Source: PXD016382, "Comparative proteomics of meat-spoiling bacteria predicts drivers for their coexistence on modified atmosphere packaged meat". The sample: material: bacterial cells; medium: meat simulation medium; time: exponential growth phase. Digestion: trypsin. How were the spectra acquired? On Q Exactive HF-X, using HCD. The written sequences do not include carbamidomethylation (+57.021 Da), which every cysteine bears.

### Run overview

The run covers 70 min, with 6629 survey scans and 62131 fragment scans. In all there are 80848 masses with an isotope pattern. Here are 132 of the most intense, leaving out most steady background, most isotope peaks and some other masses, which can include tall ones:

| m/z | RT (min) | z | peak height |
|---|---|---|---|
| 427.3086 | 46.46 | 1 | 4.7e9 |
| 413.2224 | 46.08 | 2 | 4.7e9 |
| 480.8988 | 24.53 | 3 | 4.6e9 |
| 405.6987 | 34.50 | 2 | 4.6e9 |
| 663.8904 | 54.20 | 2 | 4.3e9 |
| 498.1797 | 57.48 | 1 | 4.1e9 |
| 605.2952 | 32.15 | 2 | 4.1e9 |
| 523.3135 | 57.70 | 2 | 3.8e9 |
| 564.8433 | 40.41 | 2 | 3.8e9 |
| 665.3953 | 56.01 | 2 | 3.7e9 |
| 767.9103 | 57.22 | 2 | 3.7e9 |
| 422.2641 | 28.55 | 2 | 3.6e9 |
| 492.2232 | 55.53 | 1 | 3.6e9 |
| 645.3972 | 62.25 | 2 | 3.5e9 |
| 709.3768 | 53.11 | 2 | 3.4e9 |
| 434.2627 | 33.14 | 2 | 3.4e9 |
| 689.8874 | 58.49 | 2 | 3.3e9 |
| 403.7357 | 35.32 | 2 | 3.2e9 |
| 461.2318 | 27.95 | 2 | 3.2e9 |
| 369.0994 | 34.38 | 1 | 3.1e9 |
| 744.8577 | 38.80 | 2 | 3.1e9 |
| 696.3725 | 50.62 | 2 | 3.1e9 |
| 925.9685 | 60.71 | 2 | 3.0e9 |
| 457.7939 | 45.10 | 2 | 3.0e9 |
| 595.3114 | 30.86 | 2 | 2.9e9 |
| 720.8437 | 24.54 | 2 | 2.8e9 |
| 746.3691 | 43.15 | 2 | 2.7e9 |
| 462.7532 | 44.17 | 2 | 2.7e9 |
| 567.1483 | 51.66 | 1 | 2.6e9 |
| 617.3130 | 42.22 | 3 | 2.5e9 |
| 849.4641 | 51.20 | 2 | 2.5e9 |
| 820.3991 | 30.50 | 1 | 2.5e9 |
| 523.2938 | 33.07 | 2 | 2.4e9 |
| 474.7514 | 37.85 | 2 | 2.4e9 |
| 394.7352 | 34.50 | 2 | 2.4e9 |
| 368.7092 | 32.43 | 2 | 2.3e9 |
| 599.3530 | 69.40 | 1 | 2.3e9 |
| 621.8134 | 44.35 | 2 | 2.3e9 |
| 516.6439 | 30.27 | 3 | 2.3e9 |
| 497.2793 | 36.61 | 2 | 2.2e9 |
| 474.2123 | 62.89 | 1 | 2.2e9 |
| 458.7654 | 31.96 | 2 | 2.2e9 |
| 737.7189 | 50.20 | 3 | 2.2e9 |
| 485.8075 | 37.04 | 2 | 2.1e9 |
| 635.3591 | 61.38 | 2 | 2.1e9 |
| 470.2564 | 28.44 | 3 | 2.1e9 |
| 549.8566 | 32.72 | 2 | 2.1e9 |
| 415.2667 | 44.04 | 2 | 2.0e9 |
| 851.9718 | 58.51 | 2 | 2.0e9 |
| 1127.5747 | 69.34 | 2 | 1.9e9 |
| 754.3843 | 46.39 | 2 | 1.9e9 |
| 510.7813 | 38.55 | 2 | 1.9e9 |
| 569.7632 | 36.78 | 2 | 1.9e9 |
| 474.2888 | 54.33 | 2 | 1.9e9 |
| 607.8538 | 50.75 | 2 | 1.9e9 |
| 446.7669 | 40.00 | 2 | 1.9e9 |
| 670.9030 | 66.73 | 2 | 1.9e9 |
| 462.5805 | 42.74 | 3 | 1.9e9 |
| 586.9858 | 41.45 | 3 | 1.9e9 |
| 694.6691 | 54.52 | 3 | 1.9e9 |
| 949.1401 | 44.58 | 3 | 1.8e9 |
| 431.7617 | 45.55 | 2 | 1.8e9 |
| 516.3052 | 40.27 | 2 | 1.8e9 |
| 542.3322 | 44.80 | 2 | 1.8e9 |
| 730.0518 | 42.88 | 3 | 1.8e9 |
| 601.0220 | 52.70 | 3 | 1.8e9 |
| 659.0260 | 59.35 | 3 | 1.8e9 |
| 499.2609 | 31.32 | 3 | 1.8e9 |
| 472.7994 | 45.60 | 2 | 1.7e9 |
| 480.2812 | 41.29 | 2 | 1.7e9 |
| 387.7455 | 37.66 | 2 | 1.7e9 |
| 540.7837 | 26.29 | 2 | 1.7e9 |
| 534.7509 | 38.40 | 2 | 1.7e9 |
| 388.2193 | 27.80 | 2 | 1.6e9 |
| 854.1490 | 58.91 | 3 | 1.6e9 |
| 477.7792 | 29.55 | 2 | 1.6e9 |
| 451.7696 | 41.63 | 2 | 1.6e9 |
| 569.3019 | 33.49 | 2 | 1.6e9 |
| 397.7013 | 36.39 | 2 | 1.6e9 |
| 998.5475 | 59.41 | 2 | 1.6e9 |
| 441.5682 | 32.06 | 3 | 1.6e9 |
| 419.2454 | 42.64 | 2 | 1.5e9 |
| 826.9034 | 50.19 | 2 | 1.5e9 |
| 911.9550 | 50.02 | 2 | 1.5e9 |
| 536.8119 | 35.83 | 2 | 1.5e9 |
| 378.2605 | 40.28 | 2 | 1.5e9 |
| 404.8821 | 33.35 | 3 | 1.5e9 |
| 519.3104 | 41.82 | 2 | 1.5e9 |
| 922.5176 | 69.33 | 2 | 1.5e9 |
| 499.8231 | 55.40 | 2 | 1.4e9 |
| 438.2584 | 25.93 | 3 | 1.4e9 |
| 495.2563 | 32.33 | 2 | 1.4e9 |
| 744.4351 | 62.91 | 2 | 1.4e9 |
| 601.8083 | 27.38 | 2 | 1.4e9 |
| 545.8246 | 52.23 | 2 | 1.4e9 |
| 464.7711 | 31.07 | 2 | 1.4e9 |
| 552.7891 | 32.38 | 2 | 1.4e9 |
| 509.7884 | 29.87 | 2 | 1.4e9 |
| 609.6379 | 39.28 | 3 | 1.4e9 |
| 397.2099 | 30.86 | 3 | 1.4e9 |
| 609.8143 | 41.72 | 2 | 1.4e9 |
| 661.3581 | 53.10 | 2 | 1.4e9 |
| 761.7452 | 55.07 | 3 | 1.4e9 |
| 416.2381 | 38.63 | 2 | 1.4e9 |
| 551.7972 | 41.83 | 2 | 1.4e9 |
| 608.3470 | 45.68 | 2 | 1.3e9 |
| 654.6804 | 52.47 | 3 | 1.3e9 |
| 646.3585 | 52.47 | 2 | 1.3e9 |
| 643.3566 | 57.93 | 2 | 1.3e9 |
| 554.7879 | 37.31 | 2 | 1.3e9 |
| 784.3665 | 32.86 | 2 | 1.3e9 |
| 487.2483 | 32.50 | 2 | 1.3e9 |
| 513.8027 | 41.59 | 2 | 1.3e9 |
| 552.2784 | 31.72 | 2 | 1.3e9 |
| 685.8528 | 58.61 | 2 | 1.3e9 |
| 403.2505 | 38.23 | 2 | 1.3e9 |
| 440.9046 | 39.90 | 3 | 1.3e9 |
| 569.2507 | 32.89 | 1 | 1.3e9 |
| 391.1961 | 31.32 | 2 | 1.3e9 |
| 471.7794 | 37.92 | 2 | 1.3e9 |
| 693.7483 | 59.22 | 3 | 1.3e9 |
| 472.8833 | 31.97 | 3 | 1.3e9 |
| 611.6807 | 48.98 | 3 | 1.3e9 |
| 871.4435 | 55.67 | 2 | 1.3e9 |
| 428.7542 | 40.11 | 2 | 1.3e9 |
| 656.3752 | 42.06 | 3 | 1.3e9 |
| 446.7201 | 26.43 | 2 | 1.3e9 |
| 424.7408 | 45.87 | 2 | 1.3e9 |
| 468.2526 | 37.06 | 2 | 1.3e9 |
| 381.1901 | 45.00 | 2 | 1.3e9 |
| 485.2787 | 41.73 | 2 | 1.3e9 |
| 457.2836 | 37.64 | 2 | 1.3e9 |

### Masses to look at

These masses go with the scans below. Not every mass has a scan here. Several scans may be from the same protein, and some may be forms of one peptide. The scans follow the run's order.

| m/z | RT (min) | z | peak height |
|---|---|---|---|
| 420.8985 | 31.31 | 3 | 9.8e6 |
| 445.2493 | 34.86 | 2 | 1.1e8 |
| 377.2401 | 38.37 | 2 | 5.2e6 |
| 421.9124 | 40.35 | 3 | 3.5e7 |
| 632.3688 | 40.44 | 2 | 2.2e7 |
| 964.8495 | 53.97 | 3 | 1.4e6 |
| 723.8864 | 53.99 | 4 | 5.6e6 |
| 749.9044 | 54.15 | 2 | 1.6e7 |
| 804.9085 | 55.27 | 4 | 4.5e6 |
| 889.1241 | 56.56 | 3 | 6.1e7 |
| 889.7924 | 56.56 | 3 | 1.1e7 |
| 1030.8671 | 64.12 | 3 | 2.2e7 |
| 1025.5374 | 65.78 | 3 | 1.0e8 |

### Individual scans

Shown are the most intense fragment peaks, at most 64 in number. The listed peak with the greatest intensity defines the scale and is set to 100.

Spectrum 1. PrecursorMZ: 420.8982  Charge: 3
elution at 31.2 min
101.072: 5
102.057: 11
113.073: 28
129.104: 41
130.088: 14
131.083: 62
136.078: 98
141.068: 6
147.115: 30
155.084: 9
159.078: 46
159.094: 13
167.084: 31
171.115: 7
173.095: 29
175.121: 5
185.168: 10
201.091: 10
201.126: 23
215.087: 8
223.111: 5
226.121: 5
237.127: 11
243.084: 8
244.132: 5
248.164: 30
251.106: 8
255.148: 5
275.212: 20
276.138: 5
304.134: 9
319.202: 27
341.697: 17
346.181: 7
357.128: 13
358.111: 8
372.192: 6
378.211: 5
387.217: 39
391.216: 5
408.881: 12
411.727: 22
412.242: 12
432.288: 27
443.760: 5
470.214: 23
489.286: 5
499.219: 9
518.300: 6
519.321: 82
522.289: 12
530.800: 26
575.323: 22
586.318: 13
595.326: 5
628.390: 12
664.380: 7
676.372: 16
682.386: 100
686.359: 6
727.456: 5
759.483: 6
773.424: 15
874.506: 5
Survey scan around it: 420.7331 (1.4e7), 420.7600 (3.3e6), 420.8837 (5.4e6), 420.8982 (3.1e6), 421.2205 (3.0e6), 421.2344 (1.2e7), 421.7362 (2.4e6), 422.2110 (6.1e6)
Identified fragments:
* 147.115 = y1+
* 518.300 = y4+
* 759.483 = y6+
* 874.506 = y7+
* 530.800 = y8++
* 595.326 = y9++
* 201.091 = b2+
* 372.192 = b6++
* 129.104 = y1-H2O+
* 130.088 = y1-NH3+
* 522.289 = y8-NH3++
* 586.318 = y9-H2O++
* 173.095 = a2+
* 102.057 = E immonium
* 159.094 = W immonium
Peptide candidates:
1. AEWDKLKNEK [probable, 90%]
From: Phosphoenolpyruvate-protein phosphotransferase (ptsP, A0AAW9K5H8)

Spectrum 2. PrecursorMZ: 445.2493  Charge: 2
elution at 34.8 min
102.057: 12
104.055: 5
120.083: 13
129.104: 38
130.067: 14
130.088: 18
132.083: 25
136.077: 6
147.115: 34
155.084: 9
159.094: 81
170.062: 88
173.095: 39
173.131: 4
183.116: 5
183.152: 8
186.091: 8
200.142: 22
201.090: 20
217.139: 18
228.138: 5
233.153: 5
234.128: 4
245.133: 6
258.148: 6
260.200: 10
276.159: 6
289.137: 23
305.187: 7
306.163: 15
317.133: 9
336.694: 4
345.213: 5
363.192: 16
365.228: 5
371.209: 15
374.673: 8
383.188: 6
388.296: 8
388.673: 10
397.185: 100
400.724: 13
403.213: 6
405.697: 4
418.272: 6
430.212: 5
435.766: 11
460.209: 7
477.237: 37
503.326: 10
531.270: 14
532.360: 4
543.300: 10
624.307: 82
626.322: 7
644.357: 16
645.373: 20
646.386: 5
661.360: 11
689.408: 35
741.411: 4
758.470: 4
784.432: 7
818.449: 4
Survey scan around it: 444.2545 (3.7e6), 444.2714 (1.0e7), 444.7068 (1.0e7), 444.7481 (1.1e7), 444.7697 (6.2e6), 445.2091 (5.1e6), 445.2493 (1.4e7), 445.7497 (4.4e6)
Compared with scan 1, this peptide measures about 371.19 Da lighter. The peaks in common include that scan's b2+ and y1+. Moved by the same mass: scan 1's y6+ to 388.296 (y3+ here), y7+ to 503.326 (y4+ here).
Identified fragments:
* 147.115 = y1+
* 260.200 = y2+
* 388.296 = y3+
* 503.326 = y4+
* 689.408 = y5+
* 818.449 = y6+
* 201.090 = b2+
* 129.104 = y1-H2O+
* 130.088 = y1-NH3+
* 336.694 = y5-NH3++
* 400.724 = y6-H2O++
* 363.192 = b6-H2O++
* 173.095 = a2+
* 430.212 = internal-WDK
* 543.300 = internal-WDKL
* 102.057 = E immonium
* 159.094 = W immonium
Peptide candidates:
1. AEWDKLK [confident, 99%]
From: Phosphoenolpyruvate-protein phosphotransferase (ptsP, A0AAW9K5H8)

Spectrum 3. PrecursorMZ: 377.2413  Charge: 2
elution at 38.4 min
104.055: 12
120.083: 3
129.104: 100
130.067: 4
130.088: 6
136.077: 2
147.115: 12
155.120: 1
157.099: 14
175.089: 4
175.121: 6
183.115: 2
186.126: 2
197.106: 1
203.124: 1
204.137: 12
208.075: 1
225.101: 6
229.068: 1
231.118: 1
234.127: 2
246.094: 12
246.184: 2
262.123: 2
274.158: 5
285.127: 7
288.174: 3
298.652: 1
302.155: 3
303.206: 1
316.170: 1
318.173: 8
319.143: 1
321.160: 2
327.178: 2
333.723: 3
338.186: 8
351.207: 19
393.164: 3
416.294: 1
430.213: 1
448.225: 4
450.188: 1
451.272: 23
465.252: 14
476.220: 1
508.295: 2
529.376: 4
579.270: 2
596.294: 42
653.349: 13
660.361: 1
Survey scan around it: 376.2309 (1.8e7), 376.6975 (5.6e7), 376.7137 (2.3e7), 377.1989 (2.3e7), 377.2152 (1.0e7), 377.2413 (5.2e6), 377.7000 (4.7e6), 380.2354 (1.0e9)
Identified fragments:
* 147.115 = y1+
* 246.184 = y2+
* 303.206 = y3+
* 416.294 = y4+
* 529.376 = y5+
* 333.723 = y6++
* 225.101 = b2+
* 338.186 = b3+
* 451.272 = b4+
* 508.295 = b5+
* 129.104 = y1-H2O+
* 130.088 = y1-NH3+
* 197.106 = a2+
Peptide candidates:
1. SHLLGVK [confident, 99%]
From: Phosphoenolpyruvate-protein phosphotransferase (ptsP, A0AAW9K5H8)

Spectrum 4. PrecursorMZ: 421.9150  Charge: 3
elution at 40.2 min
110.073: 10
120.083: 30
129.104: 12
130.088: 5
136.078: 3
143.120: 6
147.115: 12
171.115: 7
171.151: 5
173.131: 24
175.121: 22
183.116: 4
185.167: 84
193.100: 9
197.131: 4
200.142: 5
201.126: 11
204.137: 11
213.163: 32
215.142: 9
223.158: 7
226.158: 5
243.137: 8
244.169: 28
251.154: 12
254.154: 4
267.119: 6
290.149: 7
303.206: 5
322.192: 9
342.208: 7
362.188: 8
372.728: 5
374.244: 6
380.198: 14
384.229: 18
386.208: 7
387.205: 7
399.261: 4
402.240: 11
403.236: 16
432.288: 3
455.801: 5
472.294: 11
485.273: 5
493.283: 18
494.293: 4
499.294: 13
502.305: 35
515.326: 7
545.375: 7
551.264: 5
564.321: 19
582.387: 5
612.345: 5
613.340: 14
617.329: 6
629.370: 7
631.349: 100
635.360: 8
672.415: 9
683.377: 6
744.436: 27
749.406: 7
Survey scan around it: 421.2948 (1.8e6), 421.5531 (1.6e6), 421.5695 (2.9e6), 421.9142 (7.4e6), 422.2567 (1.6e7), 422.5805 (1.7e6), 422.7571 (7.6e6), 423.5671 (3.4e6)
Identified fragments:
* 147.115 = y1+
* 244.169 = y2+
* 402.240 = y4+
* 515.326 = y5+
* 629.370 = y6+
* 251.154 = b2+
* 380.198 = b3+
* 493.283 = b4+
* 564.321 = b5+
* 635.360 = b6+
* 749.406 = b7+
* 129.104 = y1-H2O+
* 130.088 = y1-NH3+
* 226.158 = y2-H2O+
* 384.229 = y4-H2O+
* 612.345 = y6-NH3+
* 683.377 = y7-NH3+
* 362.188 = b3-H2O+
* 223.158 = a2+
* 386.208 = internal-NIGT
* 110.073 = H immonium
Peptide candidates:
1. HIELAANIGTPK [probable, 90%]
From: Phosphoenolpyruvate-protein phosphotransferase (ptsP, A0AAW9K5H8)

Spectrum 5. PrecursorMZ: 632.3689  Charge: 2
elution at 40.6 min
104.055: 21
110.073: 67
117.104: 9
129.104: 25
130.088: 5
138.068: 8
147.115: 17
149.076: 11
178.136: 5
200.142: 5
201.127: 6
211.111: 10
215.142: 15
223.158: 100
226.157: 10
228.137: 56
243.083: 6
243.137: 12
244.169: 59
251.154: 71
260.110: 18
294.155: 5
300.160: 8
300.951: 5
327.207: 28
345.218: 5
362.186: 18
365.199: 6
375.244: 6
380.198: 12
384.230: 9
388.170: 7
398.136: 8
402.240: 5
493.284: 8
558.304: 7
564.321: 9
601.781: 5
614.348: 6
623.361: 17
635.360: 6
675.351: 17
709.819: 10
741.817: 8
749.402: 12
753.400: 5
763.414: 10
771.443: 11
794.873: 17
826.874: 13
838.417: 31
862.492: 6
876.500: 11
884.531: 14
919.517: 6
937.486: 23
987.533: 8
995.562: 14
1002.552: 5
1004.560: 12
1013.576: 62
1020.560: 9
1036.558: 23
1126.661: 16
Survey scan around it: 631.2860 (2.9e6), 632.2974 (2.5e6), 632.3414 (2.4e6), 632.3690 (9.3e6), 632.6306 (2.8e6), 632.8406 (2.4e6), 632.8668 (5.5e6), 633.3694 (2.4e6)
The same neutral mass as scan 4, at another charge and at about the same time. The peaks in common include scan 4's b3+, b4+, b5+, b6+, b7+, y1+, y2+ and y4+.
Identified fragments:
* 147.115 = y1+
* 244.169 = y2+
* 345.218 = y3+
* 402.240 = y4+
* 771.443 = y8+
* 884.531 = y9+
* 1013.576 = y10+
* 1126.661 = y11+
* 251.154 = b2+
* 380.198 = b3+
* 493.284 = b4+
* 564.321 = b5+
* 635.360 = b6+
* 749.402 = b7+
* 862.492 = b8+
* 919.517 = b9+
* 1020.560 = b10+
* 129.104 = y1-H2O+
* 130.088 = y1-NH3+
* 226.157 = y2-H2O+
* 327.207 = y3-H2O+
* 384.230 = y4-H2O+
* 995.562 = y10-H2O+
* 362.186 = b3-H2O+
* 1002.552 = b10-H2O+
* 223.158 = a2+
* 623.361 = parent-H2O++
* 200.142 = internal-NI-CO
* 215.142 = internal-IE-CO
* 228.137 = internal-NI
* 243.137 = internal-IE
* 110.073 = H immonium
Peptide candidates:
1. HIELAANIGTPK [probable, 90%]
From: Phosphoenolpyruvate-protein phosphotransferase (ptsP, A0AAW9K5H8)
Likely interfering peptide: MQQLMDELKK (2+, m/z 632.33): b2+ 260.110, b3+ 388.170, y6+ 763.414, y7+ 876.500, y8+ 1004.560

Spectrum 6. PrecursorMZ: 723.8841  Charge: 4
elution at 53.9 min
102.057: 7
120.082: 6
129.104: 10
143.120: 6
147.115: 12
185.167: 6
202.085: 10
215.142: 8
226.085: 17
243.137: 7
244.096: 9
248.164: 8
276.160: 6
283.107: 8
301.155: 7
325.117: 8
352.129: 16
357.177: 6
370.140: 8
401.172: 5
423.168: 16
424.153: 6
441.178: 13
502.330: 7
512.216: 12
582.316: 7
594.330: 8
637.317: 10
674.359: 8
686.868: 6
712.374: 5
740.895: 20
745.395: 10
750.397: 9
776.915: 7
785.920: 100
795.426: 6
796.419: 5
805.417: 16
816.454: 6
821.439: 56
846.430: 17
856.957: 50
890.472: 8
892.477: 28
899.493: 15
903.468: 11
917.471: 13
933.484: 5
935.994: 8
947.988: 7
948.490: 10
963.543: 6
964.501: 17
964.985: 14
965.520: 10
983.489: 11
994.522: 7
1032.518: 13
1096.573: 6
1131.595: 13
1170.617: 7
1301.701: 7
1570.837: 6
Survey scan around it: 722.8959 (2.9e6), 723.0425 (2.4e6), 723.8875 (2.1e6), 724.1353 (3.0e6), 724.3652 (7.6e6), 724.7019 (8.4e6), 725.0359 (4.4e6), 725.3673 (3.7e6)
Identified fragments:
* 147.115 = y1+
* 248.164 = y2+
* 846.430 = y8+
* 983.489 = y9+
* 1096.573 = y10+
* 740.895 = y14++
* 805.417 = y15++
* 890.472 = y17++
* 947.988 = y18++
* 899.493 = b8+
* 1170.617 = b11+
* 129.104 = y1-H2O+
* 796.419 = y15-H2O++
* 102.057 = E immonium
* 948.490 = y18++ isotope
Peptide candidates:
1. VKENDSIIVDGLEGDVIIHPEASDVTK [probable, 90%]
From: Phosphoenolpyruvate-protein phosphotransferase (ptsP, A0AAW9K5H8)

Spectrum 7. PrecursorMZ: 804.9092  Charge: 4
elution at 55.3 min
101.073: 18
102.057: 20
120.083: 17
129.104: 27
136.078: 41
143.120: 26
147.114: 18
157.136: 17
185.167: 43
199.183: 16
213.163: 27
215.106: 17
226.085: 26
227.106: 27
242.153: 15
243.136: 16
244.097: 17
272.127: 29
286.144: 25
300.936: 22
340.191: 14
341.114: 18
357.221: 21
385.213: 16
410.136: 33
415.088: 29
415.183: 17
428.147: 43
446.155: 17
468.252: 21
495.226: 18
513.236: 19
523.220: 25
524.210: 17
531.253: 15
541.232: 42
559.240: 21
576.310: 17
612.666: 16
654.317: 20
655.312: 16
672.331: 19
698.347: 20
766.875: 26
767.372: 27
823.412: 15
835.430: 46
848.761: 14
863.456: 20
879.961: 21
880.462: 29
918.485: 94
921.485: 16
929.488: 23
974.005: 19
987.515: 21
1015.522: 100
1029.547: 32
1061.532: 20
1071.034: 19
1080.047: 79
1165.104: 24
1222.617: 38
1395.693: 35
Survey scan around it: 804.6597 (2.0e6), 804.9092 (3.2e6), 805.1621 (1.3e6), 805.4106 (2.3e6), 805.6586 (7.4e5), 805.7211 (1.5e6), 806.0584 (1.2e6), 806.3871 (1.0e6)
Identified fragments:
* 147.114 = y1+
* 1395.693 = y12+
* 698.347 = y12++
* 766.875 = y13++
* 823.412 = y14++
* 879.961 = y15++
* 929.488 = y16++
* 1015.522 = y18++
* 1080.047 = y19++
* 1165.104 = y21++
* 1222.617 = y22++
* 244.097 = b2+
* 446.155 = b4+
* 559.240 = b5+
* 672.331 = b6+
* 129.104 = y1-H2O+
* 1071.034 = y19-H2O++
* 226.085 = b2-H2O+
* 341.114 = b3-H2O+
* 428.147 = b4-H2O+
* 541.232 = b5-H2O+
* 654.317 = b6-H2O+
* 655.312 = b6-NH3+
* 102.057 = a1+
* 272.127 = internal-VDG
* 286.144 = internal-DGL
* 385.213 = internal-IVDG
* 136.078 = Y immonium
* 767.372 = y13++ isotope
* 880.462 = y15++ isotope
Peptide candidates:
1. ENDSIIVDGLEGDVIIHPEASDVTKYEEK picked at isotope +2 [confident, 99%]
From: Phosphoenolpyruvate-protein phosphotransferase (ptsP, A0AAW9K5H8)

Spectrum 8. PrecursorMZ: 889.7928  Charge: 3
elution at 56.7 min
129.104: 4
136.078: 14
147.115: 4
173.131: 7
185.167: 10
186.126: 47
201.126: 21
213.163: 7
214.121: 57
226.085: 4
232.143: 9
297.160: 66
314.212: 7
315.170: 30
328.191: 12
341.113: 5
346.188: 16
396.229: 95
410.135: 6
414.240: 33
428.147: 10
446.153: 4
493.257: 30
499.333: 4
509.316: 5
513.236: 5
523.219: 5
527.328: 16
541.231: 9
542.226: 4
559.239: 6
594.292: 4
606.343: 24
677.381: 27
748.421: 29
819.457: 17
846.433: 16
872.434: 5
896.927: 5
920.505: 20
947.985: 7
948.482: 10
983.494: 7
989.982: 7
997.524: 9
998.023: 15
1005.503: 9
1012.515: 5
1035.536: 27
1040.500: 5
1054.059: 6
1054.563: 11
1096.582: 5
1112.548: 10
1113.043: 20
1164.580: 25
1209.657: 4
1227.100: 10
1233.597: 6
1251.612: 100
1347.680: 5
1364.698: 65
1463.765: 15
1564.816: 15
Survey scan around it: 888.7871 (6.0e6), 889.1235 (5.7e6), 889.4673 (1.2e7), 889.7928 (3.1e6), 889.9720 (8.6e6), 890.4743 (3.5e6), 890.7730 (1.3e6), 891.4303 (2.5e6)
Identified fragments:
* 147.115 = y1+
* 846.433 = y8+
* 983.494 = y9+
* 1096.582 = y10+
* 1209.657 = y11+
* 947.985 = y18++
* 997.524 = y19++
* 1054.059 = y20++
* 446.153 = b4+
* 559.239 = b5+
* 129.104 = y1-H2O+
* 1463.765 = y14-NH3+
* 226.085 = b2-H2O+
* 341.113 = b3-H2O+
* 428.147 = b4-H2O+
* 541.231 = b5-H2O+
* 542.226 = b5-NH3+
* 1251.612 = b24-NH3++
* 948.482 = y18++ isotope
* 998.023 = y19++ isotope
* 1054.563 = y20++ isotope
Peptide candidates:
1. ENDSIIVDGLEGDVIIHPEASDVTK picked at isotope +2 [probable, 90%]
From: Phosphoenolpyruvate-protein phosphotransferase (ptsP, A0AAW9K5H8)

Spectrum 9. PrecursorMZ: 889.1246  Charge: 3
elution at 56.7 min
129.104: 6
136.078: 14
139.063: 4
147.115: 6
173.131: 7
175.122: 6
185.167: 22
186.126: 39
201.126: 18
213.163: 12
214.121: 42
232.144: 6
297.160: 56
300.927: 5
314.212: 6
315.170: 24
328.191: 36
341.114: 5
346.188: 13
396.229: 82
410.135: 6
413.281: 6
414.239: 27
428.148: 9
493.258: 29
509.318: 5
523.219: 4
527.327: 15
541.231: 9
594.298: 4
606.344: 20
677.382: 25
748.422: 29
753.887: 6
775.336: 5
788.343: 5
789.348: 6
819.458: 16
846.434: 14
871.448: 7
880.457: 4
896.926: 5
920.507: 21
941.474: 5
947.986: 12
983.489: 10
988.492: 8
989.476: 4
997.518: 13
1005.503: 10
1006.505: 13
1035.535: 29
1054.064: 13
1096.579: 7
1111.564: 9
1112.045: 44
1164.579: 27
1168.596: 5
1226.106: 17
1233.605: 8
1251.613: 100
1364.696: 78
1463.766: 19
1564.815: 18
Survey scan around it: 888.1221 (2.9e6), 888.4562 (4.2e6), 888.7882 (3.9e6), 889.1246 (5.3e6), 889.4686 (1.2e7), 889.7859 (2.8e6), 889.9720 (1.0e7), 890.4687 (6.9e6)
Compared with scan 6, this peptide measures about 227.16 Da lighter. Shared peaks include scan 6's y1+, y8+, y9+, y10+ and y18++.
Identified fragments:
* 147.115 = y1+
* 846.434 = y8+
* 983.489 = y9+
* 1096.579 = y10+
* 947.986 = y18++
* 997.518 = y19++
* 1054.064 = y20++
* 129.104 = y1-H2O+
* 1463.766 = y14-NH3+
* 341.114 = b3-H2O+
* 428.148 = b4-H2O+
* 541.231 = b5-H2O+
* 1251.613 = b24-NH3++
Peptide candidates:
1. ENDSIIVDGLEGDVIIHPEASDVTK [probable, 90%]
From: Phosphoenolpyruvate-protein phosphotransferase (ptsP, A0AAW9K5H8)

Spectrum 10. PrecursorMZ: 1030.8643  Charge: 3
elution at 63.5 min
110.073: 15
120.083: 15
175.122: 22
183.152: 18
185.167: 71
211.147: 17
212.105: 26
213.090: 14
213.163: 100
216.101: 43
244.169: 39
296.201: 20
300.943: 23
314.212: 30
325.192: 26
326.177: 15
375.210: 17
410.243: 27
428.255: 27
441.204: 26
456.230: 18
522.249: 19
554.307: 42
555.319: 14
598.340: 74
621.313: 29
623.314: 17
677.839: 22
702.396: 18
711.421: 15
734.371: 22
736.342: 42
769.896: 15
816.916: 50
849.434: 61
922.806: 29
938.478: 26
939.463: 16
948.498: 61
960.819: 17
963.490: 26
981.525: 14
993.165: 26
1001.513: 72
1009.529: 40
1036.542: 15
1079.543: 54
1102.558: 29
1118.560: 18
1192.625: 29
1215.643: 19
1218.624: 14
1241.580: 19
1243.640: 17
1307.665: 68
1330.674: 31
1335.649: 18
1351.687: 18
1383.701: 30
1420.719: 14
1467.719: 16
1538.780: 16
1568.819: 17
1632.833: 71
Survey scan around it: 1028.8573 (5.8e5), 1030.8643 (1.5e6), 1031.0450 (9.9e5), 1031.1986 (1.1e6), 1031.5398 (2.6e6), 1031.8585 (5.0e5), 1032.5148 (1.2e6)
Identified fragments:
* 175.122 = y1+
* 702.396 = y6+
* 1001.513 = y9+
* 1102.558 = y10+
* 1215.643 = y11+
* 1330.674 = y12+
* 1467.719 = y13+
* 734.371 = y13++
* 1538.780 = y14+
* 769.896 = y14++
* 1383.701 = y25++
* 922.806 = y25+++
* 960.819 = y26+++
* 993.165 = y27+++
* 211.147 = b2+
* 325.192 = b3+
* 1241.580 = b11+
* 938.478 = b17++
* 1036.542 = b19-H2O++
* 183.152 = a2+
* 1009.529 = parent-CH4SO+++
* 110.073 = H immonium
Peptide candidates:
1. LPNPSM(ox)IDEEVIVVAHDLTPSDTAQLNR [probable, 90%]
From: Phosphoenolpyruvate-protein phosphotransferase (ptsP, A0AAW9K5H8)

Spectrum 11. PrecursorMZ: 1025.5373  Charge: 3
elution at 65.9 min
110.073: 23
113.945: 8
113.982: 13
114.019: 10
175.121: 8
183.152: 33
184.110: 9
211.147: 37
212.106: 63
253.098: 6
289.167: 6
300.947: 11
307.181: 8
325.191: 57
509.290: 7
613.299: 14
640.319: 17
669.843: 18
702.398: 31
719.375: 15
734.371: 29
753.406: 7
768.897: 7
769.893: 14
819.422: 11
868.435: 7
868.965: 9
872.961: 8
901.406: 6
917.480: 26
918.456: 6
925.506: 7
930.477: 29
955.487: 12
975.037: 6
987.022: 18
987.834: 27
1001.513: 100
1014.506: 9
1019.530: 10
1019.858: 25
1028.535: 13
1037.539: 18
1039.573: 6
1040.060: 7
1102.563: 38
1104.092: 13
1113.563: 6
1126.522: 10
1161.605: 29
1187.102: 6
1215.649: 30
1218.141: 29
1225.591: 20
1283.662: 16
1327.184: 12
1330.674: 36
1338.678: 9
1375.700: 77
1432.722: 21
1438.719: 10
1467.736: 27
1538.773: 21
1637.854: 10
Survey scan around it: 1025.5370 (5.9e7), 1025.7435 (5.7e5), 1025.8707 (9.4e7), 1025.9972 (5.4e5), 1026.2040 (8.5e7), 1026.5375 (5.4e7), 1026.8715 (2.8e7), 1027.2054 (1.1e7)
Against scan 10, the neutral mass is about 15.98 Da lighter. Shared peaks include that scan's y9+, y10+, y11+, y12+, y13+, y13++, y14+ and y14++. Shifted by that mass, divided by the ion's charge: that scan's b11+ to 1225.591, b17++ to 930.477, y25++ to 1375.700, y26+++ to 955.487, y27+++ to 987.834.
Identified fragments:
* 175.121 = y1+
* 289.167 = y2+
* 702.398 = y6+
* 1001.513 = y9+
* 1102.563 = y10+
* 1215.649 = y11+
* 1330.674 = y12+
* 1467.736 = y13+
* 734.371 = y13++
* 1538.773 = y14+
* 769.893 = y14++
* 1637.854 = y15+
* 819.422 = y15++
* 868.965 = y16++
* 925.506 = y17++
* 975.037 = y18++
* 1104.092 = y20++
* 1161.605 = y21++
* 1218.141 = y22++
* 1283.662 = y23++
* 1327.184 = y24++
* 1375.700 = y25++
* 1432.722 = y26++
* 955.487 = y26+++
* 987.834 = y27+++
* 211.147 = b2+
* 325.191 = b3+
* 640.319 = b6+
* 753.406 = b7+
* 868.435 = b8+
* 1126.522 = b10+
* 1225.591 = b11+
* 1338.678 = b12+
* 872.961 = b16++
* 930.477 = b17++
* 987.022 = b18++
* 1037.539 = b19++
* 1187.102 = b22++
* 307.181 = b3-H2O+
* 1028.535 = b19-H2O++
* 183.152 = a2+
* 1019.530 = parent-H2O+++
* 1019.858 = parent-NH3+++
* 184.110 = internal-PN-CO
* 212.106 = internal-PN
* 253.098 = internal-HD
* 110.073 = H immonium
Peptide candidates:
1. LPNPSMIDEEVIVVAHDLTPSDTAQLNR [probable, 90%]
2. PLNPSMIDEEVIVVAHDLTPSDTAQLNR [unlikely, 10%]
From: Phosphoenolpyruvate-protein phosphotransferase (ptsP, A0AAW9K5H8)

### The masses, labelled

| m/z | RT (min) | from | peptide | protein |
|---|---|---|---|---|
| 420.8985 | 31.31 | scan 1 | AEWDKLKNEK | ptsP |
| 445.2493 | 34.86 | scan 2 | AEWDKLK | ptsP |
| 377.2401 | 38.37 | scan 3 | SHLLGVK | ptsP |
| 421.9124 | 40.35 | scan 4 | HIELAANIGTPK | ptsP |
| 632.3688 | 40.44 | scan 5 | HIELAANIGTPK | ptsP |
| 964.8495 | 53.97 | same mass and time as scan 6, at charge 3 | VKENDSIIVDGLEGDVIIHPEASDVTK | ptsP |
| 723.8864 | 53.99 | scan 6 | VKENDSIIVDGLEGDVIIHPEASDVTK | ptsP |
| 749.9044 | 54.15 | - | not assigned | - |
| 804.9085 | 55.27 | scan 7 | ENDSIIVDGLEGDVIIHPEASDVTKYEEK picked at isotope +2 | ptsP |
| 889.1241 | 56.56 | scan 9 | ENDSIIVDGLEGDVIIHPEASDVTK | ptsP |
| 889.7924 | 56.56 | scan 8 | ENDSIIVDGLEGDVIIHPEASDVTK picked at isotope +2 | ptsP |
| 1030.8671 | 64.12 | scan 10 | LPNPSM(ox)IDEEVIVVAHDLTPSDTAQLNR | ptsP |
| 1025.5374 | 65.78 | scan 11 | LPNPSMIDEEVIVVAHDLTPSDTAQLNR | ptsP |

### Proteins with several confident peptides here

- Scans 1, 2, 3, 4, 5, 6, 7, 8, 9, 10 and 11: 8 peptides of Phosphoenolpyruvate-protein phosphotransferase (ptsP, A0AAW9K5H8). These scans cover residues 141-175, 214-244, 253-262 and 270-281 of its 573 residues.